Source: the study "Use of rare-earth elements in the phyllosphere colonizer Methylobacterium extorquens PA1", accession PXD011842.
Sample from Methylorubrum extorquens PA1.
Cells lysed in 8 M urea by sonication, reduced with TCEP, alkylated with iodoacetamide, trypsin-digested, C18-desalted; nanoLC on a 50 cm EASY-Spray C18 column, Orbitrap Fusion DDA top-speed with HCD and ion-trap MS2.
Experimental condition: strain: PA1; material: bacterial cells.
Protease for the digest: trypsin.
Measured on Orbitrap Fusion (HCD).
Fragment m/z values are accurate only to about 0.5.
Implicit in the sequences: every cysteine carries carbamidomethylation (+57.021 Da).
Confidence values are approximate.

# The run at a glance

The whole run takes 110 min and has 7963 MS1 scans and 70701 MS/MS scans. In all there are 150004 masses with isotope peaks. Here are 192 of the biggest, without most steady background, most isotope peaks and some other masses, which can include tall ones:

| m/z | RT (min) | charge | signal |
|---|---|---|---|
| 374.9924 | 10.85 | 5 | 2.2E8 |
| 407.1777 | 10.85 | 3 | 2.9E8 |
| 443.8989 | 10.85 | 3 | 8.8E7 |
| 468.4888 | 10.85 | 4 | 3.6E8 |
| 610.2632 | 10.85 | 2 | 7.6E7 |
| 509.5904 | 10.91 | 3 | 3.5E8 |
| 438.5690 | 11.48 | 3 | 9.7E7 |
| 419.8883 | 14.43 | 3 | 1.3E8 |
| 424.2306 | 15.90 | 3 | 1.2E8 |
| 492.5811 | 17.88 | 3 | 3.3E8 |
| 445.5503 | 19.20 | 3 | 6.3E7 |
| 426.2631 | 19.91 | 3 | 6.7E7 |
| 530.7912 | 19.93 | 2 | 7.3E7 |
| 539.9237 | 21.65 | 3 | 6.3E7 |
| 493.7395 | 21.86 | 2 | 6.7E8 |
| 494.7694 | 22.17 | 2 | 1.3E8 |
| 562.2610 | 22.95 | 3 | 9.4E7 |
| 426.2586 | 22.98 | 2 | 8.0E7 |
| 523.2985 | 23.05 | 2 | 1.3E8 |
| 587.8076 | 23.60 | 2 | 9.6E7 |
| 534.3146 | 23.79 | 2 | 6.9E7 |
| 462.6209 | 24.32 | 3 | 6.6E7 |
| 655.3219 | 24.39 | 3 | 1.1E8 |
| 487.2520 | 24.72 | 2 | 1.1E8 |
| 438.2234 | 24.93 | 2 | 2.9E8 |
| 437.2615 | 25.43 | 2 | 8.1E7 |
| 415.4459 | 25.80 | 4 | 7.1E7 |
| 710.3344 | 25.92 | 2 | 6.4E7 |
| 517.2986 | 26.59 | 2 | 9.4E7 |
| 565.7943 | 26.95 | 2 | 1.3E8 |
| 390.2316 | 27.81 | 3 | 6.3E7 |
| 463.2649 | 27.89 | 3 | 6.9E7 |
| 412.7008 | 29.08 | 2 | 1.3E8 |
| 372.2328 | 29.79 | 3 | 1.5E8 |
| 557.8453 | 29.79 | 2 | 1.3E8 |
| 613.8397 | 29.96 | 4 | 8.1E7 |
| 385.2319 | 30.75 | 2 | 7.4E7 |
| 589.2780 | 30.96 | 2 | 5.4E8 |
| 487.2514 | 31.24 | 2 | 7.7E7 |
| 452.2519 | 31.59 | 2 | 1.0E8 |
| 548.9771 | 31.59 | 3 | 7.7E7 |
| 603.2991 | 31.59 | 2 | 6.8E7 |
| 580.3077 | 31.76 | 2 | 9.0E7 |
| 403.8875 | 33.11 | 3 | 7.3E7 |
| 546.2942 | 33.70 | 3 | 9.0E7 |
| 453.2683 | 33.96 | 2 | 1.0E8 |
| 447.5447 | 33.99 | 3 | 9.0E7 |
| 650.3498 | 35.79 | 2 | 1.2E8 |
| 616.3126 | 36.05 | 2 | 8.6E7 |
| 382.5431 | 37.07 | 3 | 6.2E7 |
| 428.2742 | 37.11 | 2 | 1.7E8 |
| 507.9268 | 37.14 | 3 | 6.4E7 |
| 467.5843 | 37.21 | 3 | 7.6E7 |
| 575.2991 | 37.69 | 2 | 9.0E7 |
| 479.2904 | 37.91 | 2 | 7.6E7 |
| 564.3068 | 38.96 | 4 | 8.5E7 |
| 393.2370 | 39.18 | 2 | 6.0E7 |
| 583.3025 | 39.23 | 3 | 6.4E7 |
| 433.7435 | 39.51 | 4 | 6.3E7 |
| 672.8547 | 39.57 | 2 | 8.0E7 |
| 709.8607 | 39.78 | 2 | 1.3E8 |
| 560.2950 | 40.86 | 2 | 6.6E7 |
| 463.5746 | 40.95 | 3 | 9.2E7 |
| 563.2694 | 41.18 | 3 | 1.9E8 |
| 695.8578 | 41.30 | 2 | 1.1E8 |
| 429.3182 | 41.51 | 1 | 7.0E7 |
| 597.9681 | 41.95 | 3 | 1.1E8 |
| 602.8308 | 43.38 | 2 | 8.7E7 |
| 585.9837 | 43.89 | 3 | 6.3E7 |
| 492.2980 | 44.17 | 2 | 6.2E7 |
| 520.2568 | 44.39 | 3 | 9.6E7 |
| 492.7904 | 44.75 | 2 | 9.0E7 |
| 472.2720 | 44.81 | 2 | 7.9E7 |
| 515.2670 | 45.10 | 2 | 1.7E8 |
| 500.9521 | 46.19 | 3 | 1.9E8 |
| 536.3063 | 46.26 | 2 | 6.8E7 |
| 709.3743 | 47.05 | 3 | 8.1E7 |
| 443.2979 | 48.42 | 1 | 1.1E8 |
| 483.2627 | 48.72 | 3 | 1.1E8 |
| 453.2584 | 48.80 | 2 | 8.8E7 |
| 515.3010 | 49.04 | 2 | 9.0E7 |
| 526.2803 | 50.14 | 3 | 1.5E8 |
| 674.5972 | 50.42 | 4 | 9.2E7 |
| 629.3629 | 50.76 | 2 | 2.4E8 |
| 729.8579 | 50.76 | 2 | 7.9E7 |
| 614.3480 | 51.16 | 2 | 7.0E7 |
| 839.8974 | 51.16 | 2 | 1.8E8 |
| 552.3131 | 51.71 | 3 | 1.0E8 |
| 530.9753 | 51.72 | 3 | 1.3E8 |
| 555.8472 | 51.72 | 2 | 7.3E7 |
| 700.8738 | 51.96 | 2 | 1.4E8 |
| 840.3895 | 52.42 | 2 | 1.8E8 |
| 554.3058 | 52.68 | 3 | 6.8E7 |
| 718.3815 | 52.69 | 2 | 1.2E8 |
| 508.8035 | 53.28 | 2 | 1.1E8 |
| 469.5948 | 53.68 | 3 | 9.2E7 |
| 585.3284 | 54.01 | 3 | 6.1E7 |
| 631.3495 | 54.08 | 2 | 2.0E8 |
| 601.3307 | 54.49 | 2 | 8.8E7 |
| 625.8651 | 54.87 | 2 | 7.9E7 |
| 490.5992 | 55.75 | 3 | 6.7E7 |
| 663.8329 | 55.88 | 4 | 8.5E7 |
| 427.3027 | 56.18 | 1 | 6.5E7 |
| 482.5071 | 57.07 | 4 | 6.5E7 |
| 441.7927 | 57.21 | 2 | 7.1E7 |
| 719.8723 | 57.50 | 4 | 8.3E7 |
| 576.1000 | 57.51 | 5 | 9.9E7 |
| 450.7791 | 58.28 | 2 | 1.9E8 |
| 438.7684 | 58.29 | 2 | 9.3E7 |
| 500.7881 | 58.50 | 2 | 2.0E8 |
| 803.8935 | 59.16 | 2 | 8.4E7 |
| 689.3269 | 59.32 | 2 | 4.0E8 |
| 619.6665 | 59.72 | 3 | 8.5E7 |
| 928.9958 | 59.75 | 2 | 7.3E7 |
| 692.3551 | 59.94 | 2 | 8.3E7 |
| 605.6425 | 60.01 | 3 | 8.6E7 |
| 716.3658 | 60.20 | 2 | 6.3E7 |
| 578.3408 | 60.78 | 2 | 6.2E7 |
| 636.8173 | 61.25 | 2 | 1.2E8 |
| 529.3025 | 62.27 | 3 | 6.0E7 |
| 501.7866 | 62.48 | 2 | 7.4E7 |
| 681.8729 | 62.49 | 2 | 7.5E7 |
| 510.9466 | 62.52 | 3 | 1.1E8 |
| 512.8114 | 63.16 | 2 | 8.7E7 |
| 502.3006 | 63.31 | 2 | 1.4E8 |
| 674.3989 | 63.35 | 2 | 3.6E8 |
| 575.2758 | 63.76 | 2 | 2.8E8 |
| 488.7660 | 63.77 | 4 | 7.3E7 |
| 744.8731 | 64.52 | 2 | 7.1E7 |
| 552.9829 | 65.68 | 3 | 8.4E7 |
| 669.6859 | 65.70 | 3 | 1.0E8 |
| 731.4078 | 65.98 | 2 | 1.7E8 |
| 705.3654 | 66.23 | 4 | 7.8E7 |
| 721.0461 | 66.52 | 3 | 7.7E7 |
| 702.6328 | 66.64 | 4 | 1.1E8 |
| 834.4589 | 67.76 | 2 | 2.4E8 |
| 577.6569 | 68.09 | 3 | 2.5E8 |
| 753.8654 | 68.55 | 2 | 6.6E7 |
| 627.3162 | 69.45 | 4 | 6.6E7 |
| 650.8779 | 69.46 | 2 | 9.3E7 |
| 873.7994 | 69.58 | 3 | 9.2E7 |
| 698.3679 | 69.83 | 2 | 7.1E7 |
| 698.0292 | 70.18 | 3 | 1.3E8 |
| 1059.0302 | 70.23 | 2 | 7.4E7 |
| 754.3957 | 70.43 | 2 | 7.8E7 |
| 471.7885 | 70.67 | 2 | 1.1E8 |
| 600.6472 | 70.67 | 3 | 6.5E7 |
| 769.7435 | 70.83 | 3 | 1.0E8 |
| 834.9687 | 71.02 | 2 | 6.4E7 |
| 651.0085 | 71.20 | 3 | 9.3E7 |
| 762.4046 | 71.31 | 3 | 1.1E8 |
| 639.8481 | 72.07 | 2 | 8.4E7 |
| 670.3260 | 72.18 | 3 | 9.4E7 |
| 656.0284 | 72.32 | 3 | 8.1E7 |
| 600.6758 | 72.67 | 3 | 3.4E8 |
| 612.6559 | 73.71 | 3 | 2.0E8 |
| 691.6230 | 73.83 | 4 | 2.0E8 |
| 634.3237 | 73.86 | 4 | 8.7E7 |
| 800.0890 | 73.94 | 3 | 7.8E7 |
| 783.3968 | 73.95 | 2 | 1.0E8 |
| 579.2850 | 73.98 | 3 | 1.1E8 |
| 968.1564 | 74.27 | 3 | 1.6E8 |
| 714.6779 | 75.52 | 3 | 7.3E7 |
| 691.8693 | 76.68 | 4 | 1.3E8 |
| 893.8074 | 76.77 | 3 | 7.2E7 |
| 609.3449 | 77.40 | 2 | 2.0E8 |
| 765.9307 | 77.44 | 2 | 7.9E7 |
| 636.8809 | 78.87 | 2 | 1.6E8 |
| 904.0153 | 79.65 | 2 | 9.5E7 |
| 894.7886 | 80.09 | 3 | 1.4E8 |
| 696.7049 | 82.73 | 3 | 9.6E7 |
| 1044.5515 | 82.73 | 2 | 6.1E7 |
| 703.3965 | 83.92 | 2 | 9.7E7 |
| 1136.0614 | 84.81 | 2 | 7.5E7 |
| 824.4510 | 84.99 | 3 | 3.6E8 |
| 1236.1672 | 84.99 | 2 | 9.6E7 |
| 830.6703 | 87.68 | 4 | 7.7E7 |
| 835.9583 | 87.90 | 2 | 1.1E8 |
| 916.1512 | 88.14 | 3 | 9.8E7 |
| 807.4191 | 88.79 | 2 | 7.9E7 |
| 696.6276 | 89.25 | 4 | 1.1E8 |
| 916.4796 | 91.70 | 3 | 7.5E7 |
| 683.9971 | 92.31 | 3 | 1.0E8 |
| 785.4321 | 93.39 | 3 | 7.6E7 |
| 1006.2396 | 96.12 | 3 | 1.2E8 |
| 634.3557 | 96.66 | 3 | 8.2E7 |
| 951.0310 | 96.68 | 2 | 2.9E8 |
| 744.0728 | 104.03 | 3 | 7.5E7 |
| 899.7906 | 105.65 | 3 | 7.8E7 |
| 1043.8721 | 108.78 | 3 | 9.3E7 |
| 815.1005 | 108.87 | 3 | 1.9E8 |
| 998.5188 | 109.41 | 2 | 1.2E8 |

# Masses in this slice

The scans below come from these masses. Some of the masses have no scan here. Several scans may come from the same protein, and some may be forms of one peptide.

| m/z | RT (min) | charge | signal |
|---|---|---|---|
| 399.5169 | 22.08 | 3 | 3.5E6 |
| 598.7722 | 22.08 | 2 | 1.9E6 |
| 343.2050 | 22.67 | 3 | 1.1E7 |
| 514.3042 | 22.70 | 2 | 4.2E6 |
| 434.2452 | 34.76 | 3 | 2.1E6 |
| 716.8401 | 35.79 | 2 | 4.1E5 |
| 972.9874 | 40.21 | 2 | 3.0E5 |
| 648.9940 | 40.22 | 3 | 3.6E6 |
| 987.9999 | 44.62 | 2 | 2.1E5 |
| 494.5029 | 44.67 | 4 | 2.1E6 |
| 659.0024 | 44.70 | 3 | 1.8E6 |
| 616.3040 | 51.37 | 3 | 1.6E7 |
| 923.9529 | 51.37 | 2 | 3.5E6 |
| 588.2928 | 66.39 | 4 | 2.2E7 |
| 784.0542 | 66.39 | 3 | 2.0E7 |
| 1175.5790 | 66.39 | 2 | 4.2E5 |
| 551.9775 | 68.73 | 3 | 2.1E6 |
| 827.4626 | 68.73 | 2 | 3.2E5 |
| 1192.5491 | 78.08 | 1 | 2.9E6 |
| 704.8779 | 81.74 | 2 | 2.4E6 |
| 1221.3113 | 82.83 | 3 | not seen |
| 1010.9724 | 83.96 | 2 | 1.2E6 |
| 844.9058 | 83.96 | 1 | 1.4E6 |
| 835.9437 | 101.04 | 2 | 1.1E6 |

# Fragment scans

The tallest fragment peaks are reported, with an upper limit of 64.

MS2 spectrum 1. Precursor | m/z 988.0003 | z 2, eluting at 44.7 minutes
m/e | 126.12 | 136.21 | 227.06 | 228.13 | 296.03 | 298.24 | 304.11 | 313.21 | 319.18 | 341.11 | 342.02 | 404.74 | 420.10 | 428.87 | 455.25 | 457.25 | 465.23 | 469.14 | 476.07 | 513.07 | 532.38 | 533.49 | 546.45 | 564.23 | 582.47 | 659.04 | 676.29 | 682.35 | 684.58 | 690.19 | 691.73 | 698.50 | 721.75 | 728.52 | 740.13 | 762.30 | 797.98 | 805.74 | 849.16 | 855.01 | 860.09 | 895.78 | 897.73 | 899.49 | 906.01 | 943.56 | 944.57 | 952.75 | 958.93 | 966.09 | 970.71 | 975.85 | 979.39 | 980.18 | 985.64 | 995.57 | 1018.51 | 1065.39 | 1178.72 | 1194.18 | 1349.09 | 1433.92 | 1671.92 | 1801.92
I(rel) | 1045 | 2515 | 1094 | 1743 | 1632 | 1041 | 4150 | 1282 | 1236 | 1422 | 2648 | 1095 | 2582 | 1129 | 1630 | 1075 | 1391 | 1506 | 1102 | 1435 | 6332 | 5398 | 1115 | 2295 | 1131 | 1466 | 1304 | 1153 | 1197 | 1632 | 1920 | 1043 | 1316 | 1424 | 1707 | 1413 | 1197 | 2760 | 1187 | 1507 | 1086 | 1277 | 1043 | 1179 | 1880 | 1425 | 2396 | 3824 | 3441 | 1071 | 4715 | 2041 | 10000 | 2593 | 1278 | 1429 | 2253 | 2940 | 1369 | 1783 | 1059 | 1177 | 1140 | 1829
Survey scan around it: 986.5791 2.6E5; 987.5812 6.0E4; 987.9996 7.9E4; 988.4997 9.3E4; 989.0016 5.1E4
Annotation: 304.11 [y2 +ER], 564.23 [y4 +ME], 849.16 [y6 +RE], 1065.39 [y8 +ES], 740.13 [y12++], 313.21 [b3 +KAL], 1671.92 [b15], 676.29 [y5-NH3], 296.03 [b3-NH3], 582.47 [a6], 979.39 [precursor-H2O++]
Peptide matches:
#1 KALLAIANDESREMEER (0.90)

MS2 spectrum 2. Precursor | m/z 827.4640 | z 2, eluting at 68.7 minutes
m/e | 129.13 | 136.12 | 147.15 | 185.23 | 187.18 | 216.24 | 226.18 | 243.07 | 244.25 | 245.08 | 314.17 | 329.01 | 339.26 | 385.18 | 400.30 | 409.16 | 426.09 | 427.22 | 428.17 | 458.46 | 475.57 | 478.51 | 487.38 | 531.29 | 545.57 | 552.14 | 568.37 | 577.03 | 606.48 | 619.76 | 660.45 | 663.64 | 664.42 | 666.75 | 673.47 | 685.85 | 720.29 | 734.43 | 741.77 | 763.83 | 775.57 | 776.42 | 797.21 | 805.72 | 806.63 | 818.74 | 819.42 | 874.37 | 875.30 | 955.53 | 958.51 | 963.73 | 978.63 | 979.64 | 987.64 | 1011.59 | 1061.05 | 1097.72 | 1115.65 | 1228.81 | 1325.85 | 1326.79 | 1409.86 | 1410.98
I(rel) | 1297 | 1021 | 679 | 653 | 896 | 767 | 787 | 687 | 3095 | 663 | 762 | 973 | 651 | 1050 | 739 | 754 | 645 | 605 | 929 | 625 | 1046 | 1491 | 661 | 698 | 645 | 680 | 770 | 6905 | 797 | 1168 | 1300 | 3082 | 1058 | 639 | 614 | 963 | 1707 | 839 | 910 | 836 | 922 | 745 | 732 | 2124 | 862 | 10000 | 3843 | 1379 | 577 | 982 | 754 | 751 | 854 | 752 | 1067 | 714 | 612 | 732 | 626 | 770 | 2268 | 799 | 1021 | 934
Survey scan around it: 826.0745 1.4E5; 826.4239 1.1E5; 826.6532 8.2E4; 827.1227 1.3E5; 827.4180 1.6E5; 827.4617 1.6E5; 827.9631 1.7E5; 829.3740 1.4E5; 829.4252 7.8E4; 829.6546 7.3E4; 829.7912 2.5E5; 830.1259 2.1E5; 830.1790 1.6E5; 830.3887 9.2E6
Annotation: 531.29 [y5], 660.45 [y6 +E], 775.57 [y7 +D], 874.37 [y8 +V], 987.64 [y9 +L], 1115.65 [y10 +K], 1228.81 [y11 +L], 1325.85 [y12 +P], 663.64 [y12++], 720.29 [y13++ +L], 763.83 [y14++ +S], 216.24 [b2 +QS], 329.01 [b3 +L], 400.30 [y4-H2O], 1097.72 [y10-H2O], 409.16 [b4-NH3], 818.74 [precursor-H2O++], 819.42 [precursor-NH3++], 875.30 [y8 M+1], 1326.79 [y12 M+1]
Peptide matches:
#1 QSLPLKLVDELGGER (0.99)

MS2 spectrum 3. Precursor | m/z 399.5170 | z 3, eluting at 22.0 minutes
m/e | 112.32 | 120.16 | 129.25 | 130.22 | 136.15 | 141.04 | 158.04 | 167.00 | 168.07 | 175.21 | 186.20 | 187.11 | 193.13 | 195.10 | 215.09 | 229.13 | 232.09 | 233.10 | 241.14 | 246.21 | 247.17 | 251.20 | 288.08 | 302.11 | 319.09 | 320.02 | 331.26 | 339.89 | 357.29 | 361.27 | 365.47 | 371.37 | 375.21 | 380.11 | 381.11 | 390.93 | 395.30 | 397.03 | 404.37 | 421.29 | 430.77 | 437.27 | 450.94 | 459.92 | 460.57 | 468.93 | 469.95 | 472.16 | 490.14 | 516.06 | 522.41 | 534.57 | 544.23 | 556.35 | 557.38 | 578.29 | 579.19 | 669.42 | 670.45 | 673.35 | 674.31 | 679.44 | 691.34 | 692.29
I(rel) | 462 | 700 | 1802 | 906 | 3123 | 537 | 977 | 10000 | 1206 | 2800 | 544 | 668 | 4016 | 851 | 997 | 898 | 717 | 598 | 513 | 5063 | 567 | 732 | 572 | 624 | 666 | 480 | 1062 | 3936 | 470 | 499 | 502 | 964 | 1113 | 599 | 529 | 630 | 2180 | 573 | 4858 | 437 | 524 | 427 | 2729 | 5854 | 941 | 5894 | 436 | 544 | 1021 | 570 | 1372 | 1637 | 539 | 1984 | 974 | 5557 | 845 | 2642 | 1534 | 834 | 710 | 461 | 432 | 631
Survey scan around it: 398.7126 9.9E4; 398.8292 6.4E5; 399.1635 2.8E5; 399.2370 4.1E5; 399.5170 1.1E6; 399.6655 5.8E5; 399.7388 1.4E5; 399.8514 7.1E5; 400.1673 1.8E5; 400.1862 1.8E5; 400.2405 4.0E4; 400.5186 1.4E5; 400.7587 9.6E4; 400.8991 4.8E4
Annotation: 175.21 [y1 +R], 246.21 [y2 +A], 375.21 [y3 +E], 522.41 [y4 +F], 339.89 [y5++ +R], 404.37 [y6++ +E], 468.93 [y7++ +E], 534.57 [y8++ +M], 229.13 [y2-NH3], 120.16 [F immonium]
Peptide matches:
#1 EMEERFEAR (0.99)

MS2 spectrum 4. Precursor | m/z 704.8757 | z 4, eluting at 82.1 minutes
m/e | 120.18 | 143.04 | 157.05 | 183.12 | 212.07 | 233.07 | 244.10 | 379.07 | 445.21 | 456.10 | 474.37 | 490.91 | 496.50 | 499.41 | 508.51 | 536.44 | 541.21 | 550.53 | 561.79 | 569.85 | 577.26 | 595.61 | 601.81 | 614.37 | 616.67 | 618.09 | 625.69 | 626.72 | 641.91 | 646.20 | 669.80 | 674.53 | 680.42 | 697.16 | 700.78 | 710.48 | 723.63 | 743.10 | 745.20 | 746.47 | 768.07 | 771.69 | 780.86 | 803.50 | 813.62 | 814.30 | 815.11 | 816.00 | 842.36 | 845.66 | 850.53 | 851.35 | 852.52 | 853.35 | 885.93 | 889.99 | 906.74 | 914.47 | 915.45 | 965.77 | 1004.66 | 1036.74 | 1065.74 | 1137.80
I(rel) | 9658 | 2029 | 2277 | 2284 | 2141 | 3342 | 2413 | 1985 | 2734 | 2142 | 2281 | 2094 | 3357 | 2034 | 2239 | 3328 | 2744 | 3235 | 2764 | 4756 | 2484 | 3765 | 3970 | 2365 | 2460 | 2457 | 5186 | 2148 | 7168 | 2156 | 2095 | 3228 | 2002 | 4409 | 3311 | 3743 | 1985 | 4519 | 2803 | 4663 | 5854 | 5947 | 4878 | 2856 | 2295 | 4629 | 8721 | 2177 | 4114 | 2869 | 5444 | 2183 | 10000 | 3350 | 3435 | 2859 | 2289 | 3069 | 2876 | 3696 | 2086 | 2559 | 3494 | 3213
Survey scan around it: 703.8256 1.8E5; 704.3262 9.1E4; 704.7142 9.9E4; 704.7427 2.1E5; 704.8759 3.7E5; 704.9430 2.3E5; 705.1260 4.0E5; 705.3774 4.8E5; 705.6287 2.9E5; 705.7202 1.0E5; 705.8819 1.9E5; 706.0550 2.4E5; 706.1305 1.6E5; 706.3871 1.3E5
Annotation: 595.61 [y5], 710.48 [y6 +D], 852.52 [y8 +AA], 965.77 [y9 +I], 1036.74 [y10 +A], 1137.80 [y11 +T], 743.10 [y14++ +AYI], 771.69 [y15++ +G], 815.11 [y16++ +S], 850.53 [y17++ +A], 885.93 [y18++ +A], 674.53 [b6], 499.41 [a5], 700.78 [precursor-H2O++++], 120.18 [F immonium], 853.35 [y8 M+1]
Peptide matches:
#1 KPMVAFVDGTAASGAYITAIAADHIVAR (0.99)

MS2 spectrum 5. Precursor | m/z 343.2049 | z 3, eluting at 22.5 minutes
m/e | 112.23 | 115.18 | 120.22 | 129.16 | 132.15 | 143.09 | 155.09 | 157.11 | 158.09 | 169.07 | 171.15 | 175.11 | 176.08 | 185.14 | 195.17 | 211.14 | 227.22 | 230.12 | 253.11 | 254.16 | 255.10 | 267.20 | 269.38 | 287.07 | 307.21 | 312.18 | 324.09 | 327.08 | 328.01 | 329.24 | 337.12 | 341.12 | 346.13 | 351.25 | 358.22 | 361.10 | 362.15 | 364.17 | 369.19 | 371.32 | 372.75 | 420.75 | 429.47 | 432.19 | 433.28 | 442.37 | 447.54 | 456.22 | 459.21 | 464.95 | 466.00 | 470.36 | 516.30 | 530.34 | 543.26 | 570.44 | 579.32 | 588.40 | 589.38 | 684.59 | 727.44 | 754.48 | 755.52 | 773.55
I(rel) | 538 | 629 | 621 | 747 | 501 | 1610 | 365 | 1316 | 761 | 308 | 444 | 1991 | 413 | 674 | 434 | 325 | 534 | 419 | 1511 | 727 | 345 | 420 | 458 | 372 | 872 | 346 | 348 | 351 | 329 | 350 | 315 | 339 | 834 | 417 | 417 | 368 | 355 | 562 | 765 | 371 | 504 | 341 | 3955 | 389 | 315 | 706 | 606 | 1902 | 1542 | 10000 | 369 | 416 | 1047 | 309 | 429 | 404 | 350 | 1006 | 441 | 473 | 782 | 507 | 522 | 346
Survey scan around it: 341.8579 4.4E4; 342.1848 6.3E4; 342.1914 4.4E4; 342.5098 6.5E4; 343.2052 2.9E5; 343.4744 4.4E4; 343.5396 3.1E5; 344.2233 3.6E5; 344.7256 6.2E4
Annotation: 175.11 [y1 +R], 346.13 [y3 +GN], 459.21 [y4 +L], 588.40 [y5 +E], 429.47 [y7++ +LR], 464.95 [y8++ +A], 171.15 [b2 +VA], 157.11 [y1-H2O], 143.09 [a2], 456.22 [y8-NH3++ or y8-H2O++], 589.38 [y5 M+1]
Peptide matches:
#1 VALRELGNR (0.99)

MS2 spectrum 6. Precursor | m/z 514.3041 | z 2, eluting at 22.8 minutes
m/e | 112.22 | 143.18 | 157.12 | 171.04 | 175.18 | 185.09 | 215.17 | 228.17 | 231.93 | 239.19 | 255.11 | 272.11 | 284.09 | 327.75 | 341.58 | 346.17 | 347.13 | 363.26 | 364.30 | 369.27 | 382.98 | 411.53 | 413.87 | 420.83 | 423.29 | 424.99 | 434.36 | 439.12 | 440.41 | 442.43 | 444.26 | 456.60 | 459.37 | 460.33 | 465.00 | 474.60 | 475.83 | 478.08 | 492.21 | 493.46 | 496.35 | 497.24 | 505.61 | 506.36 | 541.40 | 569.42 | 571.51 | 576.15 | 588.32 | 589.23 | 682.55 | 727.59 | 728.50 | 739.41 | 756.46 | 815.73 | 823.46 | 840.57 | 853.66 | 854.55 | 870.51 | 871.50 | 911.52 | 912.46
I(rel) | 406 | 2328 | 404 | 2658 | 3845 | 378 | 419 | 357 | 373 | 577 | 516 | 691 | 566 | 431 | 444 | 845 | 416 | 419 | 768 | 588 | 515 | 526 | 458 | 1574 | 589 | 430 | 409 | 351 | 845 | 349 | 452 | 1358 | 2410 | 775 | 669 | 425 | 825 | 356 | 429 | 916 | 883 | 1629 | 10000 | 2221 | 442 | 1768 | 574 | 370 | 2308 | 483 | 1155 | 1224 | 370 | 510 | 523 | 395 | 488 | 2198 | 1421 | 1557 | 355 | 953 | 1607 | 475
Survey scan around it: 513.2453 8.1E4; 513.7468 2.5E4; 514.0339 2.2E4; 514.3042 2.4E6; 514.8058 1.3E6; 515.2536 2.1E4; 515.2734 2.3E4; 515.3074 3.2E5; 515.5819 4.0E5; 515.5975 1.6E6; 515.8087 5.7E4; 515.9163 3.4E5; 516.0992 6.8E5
The same neutral mass as scan 5, at another charge and at about the same time. The peaks in common include that scan's b2, y1, y3, y4 and y5.
Annotation: 175.18 [y1 +R], 346.17 [y3 +GN], 459.37 [y4 +L], 588.32 [y5 +E], 171.04 [b2 +VA], 440.41 [b4 +LR], 569.42 [b5 +E], 682.55 [b6 +L], 739.41 [b7 +G], 853.66 [b8 +N], 157.12 [y1-H2O], 272.11 [y2-NH3], 840.57 [y7-NH3], 911.52 [y8-NH3], 423.29 [b4-NH3], 143.18 [a2], 505.61 [precursor-H2O++], 460.33 [y4 M+1], 589.23 [y5 M+1], 912.46 [y8-NH3 M+1]
Peptide matches:
#1 VALRELGNR (0.99)

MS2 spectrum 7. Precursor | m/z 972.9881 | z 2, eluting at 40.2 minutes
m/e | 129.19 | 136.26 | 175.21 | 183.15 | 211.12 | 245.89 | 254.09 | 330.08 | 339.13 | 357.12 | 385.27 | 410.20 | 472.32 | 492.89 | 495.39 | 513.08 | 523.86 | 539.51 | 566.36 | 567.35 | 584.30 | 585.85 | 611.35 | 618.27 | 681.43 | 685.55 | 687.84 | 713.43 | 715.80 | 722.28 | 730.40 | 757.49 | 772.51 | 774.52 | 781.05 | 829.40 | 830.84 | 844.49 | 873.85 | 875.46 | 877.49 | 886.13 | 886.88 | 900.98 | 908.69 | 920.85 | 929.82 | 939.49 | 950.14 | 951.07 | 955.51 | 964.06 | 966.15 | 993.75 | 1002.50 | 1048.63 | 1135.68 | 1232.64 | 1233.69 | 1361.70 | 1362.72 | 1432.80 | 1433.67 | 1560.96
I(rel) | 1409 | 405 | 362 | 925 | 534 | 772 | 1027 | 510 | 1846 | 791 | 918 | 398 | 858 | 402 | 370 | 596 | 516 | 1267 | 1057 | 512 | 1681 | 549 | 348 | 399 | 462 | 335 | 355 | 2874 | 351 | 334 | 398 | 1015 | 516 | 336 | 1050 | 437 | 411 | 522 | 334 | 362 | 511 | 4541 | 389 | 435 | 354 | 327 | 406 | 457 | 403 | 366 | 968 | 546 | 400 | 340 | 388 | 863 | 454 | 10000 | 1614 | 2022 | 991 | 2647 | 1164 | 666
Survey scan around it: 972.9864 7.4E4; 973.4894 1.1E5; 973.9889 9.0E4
Annotation: 472.32 [y4], 757.49 [y7 +PTS], 844.49 [y8 +S], 1048.63 [y10 +GF], 1135.68 [y11 +S], 1232.64 [y12 +P], 1361.70 [y13 +E], 681.43 [y13++], 1432.80 [y14 +A], 1560.96 [y15 +K], 781.05 [y15++], 929.82 [y18++ +SPL], 385.27 [b4], 584.30 [b6 +KA], 713.43 [b7 +E], 254.09 [b3-H2O], 495.39 [b5-H2O], 566.36 [b6-H2O], 886.13 [y17++ or b18++], 964.06 [precursor-H2O++], 1233.69 [y12 M+1], 1362.72 [y13 M+1], 1433.67 [y14 M+1]
Peptide matches:
#1 SSPLKAEPSGFSPTSPEAR (0.99)

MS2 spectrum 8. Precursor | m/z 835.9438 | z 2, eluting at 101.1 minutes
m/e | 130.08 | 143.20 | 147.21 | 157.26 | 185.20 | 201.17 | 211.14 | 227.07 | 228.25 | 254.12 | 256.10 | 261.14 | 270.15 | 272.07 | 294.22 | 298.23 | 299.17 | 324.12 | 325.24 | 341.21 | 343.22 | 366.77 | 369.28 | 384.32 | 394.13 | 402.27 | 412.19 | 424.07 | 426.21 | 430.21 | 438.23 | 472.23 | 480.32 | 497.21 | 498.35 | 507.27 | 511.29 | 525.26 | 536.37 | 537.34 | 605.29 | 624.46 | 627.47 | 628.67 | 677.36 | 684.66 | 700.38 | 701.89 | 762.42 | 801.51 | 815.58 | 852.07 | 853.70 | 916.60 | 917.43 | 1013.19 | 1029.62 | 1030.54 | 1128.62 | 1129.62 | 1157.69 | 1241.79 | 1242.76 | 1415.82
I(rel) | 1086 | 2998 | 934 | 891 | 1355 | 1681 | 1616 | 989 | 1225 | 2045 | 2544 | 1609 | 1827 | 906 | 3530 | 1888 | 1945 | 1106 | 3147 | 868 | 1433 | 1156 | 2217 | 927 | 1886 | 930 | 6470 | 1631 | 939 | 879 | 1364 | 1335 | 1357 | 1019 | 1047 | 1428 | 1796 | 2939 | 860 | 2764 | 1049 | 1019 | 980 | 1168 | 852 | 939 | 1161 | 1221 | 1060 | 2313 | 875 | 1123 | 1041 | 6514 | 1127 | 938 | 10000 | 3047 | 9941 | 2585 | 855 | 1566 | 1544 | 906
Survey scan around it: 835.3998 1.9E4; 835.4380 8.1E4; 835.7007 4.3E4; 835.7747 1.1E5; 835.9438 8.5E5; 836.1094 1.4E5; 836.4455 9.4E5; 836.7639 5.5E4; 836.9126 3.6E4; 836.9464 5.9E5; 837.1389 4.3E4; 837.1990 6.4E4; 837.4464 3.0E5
Annotation: 147.21 [y1 +K], 294.22 [y2 +F], 480.32 [y3 +W], 537.34 [y4 +G], 700.38 [y5 +Y], 801.51 [y6 +T], 916.60 [y7 +D], 1029.62 [y8 +L], 1128.62 [y9 +V], 1241.79 [y10 +I], 1415.82 [y12 +SS], 143.20 [b2 +AA], 343.22 [b4 +LS], 430.21 [b5 +S], 325.24 [b4-H2O], 412.19 [b5-H2O], 624.46 [b7-H2O], 228.25 [a3], 402.27 [a5], 917.43 [y7 M+1], 1030.54 [y8 M+1], 1129.62 [y9 M+1], 1242.76 [y10 M+1]
Peptide matches:
#1 AALSSIVLDTYGWFK (0.99)

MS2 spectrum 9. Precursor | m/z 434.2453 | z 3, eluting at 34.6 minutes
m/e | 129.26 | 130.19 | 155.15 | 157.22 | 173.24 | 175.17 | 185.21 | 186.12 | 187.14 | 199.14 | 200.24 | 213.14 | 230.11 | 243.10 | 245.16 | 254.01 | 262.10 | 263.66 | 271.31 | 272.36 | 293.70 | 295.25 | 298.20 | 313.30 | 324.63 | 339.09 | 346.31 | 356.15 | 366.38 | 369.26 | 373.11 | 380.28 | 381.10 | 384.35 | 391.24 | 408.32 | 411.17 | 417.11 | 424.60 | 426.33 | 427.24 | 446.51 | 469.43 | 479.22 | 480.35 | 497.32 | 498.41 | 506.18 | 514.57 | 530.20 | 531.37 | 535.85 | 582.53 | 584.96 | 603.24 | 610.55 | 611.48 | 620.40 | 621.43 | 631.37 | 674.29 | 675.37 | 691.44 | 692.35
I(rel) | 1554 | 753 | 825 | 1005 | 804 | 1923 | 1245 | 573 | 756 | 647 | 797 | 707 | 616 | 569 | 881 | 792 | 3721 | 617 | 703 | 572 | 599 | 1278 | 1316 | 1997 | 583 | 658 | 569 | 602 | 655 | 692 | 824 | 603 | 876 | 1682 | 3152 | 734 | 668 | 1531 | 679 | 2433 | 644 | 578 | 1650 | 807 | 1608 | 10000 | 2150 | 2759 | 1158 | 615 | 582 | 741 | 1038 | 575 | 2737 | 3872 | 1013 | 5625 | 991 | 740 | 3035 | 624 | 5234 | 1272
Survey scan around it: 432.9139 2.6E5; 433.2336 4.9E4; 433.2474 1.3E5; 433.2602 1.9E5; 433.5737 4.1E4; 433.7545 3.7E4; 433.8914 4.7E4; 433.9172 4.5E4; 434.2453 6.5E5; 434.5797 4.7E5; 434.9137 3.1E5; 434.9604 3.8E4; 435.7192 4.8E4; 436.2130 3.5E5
Compared with scan 1, the neutral mass is about 674.27 Da lighter. The peaks in common include scan 1's b3. Shifted by that mass: that scan's y6 to 175.17 (y1 here), y8 to 391.24 (y3 here).
Annotation: 175.17 [y1 +R], 262.10 [y2 +S], 391.24 [y3 +E], 506.18 [y4 +D], 620.40 [y5 +N], 691.44 [y6 +A], 346.31 [y6++], 200.24 [b2 +KA], 313.30 [b3 +L], 426.33 [b4 +L], 497.32 [b5 +A], 610.55 [b6 +I], 245.16 [y2-NH3], 603.24 [y5-NH3], 295.25 [b3-H2O], 408.32 [b4-H2O], 480.35 [b5-NH3], 469.43 [a5], 157.22 [b3++ or y1-H2O], 427.24 [b4 M+1], 498.41 [b5 M+1], 611.48 [b6 M+1], 621.43 [y5 M+1], 692.35 [y6 M+1]
Peptide matches:
#1 KALLAIANDESR (0.99)

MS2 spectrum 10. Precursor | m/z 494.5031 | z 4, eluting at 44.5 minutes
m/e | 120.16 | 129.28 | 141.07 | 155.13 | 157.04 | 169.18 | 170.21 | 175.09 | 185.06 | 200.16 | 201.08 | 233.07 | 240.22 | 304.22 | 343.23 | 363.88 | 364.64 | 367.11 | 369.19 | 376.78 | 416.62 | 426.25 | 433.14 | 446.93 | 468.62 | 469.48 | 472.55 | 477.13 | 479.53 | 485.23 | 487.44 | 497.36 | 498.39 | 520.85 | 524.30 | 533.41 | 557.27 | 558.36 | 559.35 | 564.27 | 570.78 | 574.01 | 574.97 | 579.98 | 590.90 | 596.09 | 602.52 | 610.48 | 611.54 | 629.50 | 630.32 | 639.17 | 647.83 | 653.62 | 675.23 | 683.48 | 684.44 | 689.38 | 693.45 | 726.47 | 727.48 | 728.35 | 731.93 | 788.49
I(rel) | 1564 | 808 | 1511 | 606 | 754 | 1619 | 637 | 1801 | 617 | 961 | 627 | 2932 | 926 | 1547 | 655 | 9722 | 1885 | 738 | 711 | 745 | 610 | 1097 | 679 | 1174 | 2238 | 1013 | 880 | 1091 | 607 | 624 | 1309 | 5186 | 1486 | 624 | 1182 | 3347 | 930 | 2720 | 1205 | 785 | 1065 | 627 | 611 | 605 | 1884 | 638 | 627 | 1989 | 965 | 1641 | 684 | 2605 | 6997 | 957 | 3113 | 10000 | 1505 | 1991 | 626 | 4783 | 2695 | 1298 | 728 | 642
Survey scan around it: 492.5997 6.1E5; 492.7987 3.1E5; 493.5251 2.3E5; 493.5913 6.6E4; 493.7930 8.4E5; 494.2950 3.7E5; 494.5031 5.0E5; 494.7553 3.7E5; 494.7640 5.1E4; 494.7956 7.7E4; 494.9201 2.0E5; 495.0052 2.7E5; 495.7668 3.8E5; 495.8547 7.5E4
Against scan 9, this peptide measures about 674.27 Da heavier. Shared peaks include scan 9's b2, b4, b5, b6 and y1. Shifted by that mass, divided by the ion's charge: scan 9's y6++ to 683.48 (y11++ here).
Annotation: 175.09 [y1 +R], 304.22 [y2 +E], 433.14 [y3 +E], 564.27 [y4 +M], 693.45 [y5 +E], 533.41 [y8++ +ESR], 590.90 [y9++ +D], 647.83 [y10++ +N], 683.48 [y11++ +A], 200.16 [b2 +KA], 426.25 [b4 +LL], 497.36 [b5 +A], 610.48 [b6 +I], 446.93 [b9-H2O++], 498.39 [b5 M+1], 611.54 [b6 M+1]
Peptide matches:
#1 KALLAIANDESREMEER (0.99)

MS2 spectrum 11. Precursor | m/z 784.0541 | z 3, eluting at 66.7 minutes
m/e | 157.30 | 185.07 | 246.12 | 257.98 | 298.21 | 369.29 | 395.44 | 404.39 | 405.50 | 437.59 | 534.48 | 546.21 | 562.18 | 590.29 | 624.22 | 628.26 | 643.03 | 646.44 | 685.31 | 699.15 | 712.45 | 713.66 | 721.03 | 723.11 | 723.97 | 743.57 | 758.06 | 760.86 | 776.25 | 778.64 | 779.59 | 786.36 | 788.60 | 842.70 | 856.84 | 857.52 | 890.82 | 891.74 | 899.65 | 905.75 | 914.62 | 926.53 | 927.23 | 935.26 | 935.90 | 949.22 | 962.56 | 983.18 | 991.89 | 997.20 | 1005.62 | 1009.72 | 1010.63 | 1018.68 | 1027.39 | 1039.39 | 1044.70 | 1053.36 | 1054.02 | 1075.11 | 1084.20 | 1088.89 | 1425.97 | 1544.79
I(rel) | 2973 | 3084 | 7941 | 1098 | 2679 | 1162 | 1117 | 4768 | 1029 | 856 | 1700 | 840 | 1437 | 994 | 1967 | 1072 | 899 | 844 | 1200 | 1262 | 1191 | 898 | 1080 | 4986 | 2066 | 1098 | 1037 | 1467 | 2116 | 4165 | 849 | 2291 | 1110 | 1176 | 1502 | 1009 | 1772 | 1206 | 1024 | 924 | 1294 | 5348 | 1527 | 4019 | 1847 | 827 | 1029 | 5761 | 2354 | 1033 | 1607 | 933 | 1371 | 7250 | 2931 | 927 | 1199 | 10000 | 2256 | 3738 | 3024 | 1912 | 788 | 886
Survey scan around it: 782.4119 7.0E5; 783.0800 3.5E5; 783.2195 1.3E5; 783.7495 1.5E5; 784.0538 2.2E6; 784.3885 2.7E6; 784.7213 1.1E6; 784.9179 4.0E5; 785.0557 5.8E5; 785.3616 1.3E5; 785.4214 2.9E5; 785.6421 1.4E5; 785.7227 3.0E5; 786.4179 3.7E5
Compared with scan 3, this peptide measures about 1153.61 Da heavier. The peaks in common include scan 3's y2, y6++ and y8++.
Annotation: 246.12 [y2 +AR], 404.39 [y6++], 534.48 [y8++ +ME], 842.70 [y13++], 562.18 [y13+++], 899.65 [y14++ +N], 935.26 [y15++ +A], 991.89 [y16++ +I], 1027.39 [y17++ +A], 685.31 [y17+++], 723.11 [y18+++ +L], 185.07 [b2 +AL], 298.21 [b3 +L], 369.29 [b4 +A], 1053.36 [b18++], 1088.89 [b19++ +A]
Peptide matches:
#1 ALLAIANDESREMEERFEAR (0.99)

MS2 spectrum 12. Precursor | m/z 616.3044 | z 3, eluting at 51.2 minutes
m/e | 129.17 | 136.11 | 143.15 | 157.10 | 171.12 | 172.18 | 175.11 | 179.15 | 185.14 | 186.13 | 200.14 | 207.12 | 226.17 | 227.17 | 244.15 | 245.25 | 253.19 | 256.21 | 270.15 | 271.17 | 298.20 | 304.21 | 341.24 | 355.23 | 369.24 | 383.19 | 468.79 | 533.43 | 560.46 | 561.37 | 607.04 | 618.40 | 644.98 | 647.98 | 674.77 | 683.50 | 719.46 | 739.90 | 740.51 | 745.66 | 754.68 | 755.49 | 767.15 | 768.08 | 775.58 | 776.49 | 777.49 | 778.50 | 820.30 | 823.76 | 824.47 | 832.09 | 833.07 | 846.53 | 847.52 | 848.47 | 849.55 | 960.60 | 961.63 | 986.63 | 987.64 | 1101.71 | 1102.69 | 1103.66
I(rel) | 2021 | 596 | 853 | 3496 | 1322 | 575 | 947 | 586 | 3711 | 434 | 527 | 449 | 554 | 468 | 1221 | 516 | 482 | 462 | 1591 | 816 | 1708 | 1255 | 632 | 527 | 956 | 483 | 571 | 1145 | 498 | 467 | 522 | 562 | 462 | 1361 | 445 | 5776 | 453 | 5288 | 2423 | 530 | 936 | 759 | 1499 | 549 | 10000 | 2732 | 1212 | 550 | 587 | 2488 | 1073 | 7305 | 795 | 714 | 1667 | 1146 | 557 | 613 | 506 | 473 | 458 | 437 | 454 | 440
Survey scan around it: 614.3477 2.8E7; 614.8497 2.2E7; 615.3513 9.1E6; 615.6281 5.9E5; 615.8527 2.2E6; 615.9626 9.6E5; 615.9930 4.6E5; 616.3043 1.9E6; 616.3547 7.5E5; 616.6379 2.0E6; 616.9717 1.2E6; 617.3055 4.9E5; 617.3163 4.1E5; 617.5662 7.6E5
Relative to scan 10, the neutral mass is about 128.09 Da lighter. Recurring here: scan 10's y1, y2, y8++, y10++ and y11++. Moved by the same mass: that scan's b4 to 298.20 (b3 here), b5 to 369.24 (b4 here).
Annotation: 175.11 [y1 +R], 304.21 [y2 +E], 468.79 [y7++], 533.43 [y8++ +E], 647.98 [y10++ +ND], 683.50 [y11++ +A], 739.90 [y12++ +I], 775.58 [y13++ +A], 832.09 [y14++ +L], 185.14 [b2 +AL], 298.20 [b3 +L], 369.24 [b4 +A], 270.15 [a3], 341.24 [a4], 157.10 [a2 or y1-H2O]
Peptide matches:
#1 ALLAIANDESREMEER (0.99)

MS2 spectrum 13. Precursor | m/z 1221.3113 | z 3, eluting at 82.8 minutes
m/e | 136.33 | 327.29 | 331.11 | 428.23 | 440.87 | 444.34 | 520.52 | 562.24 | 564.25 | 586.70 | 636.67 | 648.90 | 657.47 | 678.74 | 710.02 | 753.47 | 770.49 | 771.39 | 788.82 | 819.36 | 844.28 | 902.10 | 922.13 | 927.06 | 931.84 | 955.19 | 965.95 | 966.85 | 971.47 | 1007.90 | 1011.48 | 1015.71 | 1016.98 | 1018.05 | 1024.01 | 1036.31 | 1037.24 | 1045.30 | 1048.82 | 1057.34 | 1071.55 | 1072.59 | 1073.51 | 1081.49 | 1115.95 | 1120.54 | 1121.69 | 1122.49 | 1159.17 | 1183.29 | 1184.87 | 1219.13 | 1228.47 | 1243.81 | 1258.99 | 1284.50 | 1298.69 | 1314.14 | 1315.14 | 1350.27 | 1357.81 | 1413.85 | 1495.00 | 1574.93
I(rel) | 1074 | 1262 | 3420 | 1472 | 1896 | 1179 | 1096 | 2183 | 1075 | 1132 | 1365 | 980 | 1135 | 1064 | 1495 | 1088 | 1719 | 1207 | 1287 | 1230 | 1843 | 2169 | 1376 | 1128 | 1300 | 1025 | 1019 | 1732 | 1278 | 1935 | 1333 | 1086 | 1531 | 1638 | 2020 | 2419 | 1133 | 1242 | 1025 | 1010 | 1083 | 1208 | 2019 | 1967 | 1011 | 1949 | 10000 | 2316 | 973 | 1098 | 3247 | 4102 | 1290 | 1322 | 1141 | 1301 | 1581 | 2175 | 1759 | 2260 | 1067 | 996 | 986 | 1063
Annotation: -
Peptide matches: none found

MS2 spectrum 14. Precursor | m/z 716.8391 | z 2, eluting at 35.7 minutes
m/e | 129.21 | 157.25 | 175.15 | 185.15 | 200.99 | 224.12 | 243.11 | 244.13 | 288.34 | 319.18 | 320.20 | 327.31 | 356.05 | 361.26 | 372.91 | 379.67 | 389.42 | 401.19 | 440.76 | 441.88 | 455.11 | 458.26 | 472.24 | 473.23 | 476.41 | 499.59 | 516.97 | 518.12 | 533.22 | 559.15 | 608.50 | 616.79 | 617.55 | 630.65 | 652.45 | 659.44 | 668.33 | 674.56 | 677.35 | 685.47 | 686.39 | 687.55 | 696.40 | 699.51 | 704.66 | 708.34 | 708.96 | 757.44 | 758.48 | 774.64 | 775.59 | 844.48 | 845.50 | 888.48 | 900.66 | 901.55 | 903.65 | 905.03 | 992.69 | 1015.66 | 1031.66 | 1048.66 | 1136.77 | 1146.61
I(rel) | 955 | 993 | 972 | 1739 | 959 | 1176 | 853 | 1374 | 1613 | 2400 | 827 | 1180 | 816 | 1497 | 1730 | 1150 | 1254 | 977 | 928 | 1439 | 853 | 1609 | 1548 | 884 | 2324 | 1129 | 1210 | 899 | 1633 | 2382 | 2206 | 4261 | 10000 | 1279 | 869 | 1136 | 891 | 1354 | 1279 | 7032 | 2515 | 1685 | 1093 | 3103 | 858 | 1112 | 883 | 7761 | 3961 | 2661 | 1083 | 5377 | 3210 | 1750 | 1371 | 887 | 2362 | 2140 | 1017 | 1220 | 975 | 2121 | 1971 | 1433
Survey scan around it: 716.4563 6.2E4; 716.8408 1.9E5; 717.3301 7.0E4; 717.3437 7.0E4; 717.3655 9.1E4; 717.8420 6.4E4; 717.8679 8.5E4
Against scan 7, the neutral mass is about 512.30 Da lighter. Shared peaks include that scan's y4, y7, y8 and y10. Moved by the same mass: that scan's b7 to 200.99 (b2 here).
Annotation: 175.15 [y1 +R], 472.24 [y4 +PEA], 559.15 [y5 +S], 757.44 [y7 +PT], 844.48 [y8 +S], 1048.66 [y10 +GF], 616.79 [y12++ +PS], 200.99 [b2 +AE], 157.25 [y1-H2O], 758.48 [y7 M+1], 845.50 [y8 M+1]
Peptide matches:
#1 AEPSGFSPTSPEAR (0.99)

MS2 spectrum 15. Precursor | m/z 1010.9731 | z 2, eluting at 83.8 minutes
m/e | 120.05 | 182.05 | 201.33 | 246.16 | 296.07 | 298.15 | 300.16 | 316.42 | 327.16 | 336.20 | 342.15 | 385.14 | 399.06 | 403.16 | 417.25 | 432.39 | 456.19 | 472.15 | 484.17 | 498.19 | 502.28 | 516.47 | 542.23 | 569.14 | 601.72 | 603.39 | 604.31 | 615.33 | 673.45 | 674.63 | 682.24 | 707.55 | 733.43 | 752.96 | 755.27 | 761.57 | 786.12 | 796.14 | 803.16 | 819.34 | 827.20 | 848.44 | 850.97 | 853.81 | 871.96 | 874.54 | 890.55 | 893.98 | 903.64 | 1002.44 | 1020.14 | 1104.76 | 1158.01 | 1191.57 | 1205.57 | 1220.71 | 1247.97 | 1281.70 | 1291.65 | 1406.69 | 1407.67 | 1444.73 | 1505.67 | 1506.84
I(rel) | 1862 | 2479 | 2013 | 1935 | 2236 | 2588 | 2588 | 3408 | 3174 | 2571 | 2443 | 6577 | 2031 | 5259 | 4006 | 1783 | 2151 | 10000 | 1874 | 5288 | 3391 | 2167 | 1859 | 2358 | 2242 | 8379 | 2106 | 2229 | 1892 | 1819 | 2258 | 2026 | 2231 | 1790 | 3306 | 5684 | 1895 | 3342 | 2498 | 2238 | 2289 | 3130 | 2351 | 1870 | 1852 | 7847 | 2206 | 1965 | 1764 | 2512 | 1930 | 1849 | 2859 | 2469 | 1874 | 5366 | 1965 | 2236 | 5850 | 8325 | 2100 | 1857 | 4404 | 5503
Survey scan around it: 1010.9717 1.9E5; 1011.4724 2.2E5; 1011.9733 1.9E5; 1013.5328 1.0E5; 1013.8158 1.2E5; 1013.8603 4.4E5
Annotation: -
Peptide matches: no reliable match

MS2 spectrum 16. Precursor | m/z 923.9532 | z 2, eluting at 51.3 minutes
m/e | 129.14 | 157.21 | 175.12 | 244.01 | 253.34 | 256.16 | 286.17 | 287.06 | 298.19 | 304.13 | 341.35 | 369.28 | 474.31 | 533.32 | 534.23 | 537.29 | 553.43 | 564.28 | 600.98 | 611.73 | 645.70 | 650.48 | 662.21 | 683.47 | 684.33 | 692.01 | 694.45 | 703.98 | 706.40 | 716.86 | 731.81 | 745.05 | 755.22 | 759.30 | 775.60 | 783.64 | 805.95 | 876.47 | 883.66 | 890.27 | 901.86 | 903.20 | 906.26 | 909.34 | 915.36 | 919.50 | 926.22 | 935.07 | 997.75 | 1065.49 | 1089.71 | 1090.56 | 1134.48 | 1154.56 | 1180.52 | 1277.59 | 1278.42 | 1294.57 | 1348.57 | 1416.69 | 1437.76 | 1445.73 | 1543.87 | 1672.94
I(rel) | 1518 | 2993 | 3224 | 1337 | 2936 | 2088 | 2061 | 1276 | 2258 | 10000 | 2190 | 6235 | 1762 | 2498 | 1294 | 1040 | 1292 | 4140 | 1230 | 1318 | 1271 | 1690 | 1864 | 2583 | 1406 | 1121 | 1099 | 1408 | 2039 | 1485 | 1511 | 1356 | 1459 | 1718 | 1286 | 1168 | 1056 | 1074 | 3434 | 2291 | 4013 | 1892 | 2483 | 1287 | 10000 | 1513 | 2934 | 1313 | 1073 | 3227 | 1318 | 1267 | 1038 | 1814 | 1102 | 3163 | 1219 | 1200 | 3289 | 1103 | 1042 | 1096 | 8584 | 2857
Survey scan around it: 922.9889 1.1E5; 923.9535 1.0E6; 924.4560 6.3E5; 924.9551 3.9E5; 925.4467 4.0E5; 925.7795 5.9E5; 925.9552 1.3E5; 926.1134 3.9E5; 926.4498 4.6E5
Same neutral mass as scan 12, at another charge and at about the same time. Shared peaks include scan 12's b3, b4, y1, y2, y8++, y11++ and y13++.
Annotation: 175.12 [y1 +R], 304.13 [y2 +E], 564.28 [y4 +ME], 1065.49 [y8], 533.32 [y8++], 1180.52 [y9 +D], 1294.57 [y10 +N], 683.47 [y11++ +A], 775.60 [y13++ +AI], 298.19 [b3 +ALL], 369.28 [b4 +A], 553.43 [b6 +IA], 1154.56 [b11], 1543.87 [b14 +EME], 1672.94 [b15 +E], 286.17 [y2-H2O], 919.50 [y7-NH3], 1348.57 [y11-NH3], 650.48 [b7-NH3], 341.35 [a4], 157.21 [a2 or y1-H2O], 915.36 [precursor-H2O++]
Peptide matches:
#1 ALLAIANDESREMEER (0.99)

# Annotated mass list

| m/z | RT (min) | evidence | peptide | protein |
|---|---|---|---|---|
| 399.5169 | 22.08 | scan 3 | EMEERFEAR | rpsN |
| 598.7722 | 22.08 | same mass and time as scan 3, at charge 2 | EMEERFEAR | rpsN |
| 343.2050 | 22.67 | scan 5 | VALRELGNR | rpsN |
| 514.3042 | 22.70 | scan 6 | VALRELGNR | rpsN |
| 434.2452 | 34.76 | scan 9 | KALLAIANDESR | rpsN |
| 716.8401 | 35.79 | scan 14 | AEPSGFSPTSPEAR | S49 family peptidase (A0A1S1P7E6) |
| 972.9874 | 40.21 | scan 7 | SSPLKAEPSGFSPTSPEAR | S49 family peptidase (A0A1S1P7E6) |
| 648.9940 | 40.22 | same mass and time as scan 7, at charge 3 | SSPLKAEPSGFSPTSPEAR | S49 family peptidase (A0A1S1P7E6) |
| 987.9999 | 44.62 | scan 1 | KALLAIANDESREMEER | rpsN |
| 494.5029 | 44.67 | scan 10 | KALLAIANDESREMEER | rpsN |
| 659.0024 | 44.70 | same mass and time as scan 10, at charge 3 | KALLAIANDESREMEER | rpsN |
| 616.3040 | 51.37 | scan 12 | ALLAIANDESREMEER | rpsN |
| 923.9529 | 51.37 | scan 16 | ALLAIANDESREMEER | rpsN |
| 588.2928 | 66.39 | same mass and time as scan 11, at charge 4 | ALLAIANDESREMEERFEAR | rpsN |
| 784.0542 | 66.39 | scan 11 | ALLAIANDESREMEERFEAR | rpsN |
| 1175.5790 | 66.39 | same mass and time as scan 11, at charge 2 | ALLAIANDESREMEERFEAR | rpsN |
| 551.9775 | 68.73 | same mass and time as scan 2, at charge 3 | QSLPLKLVDELGGER | S49 family peptidase (A0A1S1P7E6) |
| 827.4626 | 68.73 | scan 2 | QSLPLKLVDELGGER | S49 family peptidase (A0A1S1P7E6) |
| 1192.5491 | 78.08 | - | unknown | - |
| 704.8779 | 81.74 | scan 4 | KPMVAFVDGTAASGAYITAIAADHIVAR | S49 family peptidase (A0A1S1P7E6) |
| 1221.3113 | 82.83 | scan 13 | unknown | - |
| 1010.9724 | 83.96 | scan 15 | unknown | - |
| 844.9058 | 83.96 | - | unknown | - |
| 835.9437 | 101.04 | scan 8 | AALSSIVLDTYGWFK | S49 family peptidase (A0A1S1P7E6) |

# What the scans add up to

- Scans 1, 3, 5, 6, 9, 10, 11, 12 and 16: 6 peptides of Small ribosomal subunit protein uS14 (rpsN, A9W4S7, Methylorubrum extorquens). These scans cover residues 25-45 and 82-90 of its 101 residues.
- Scans 2, 4, 7, 8 and 14: 5 peptides of S49 family peptidase (BK022_08455, A0A1S1P7E6, Methylorubrum extorquens). These scans cover residues 114-141, 174-207 and 234-248 of its 321 residues.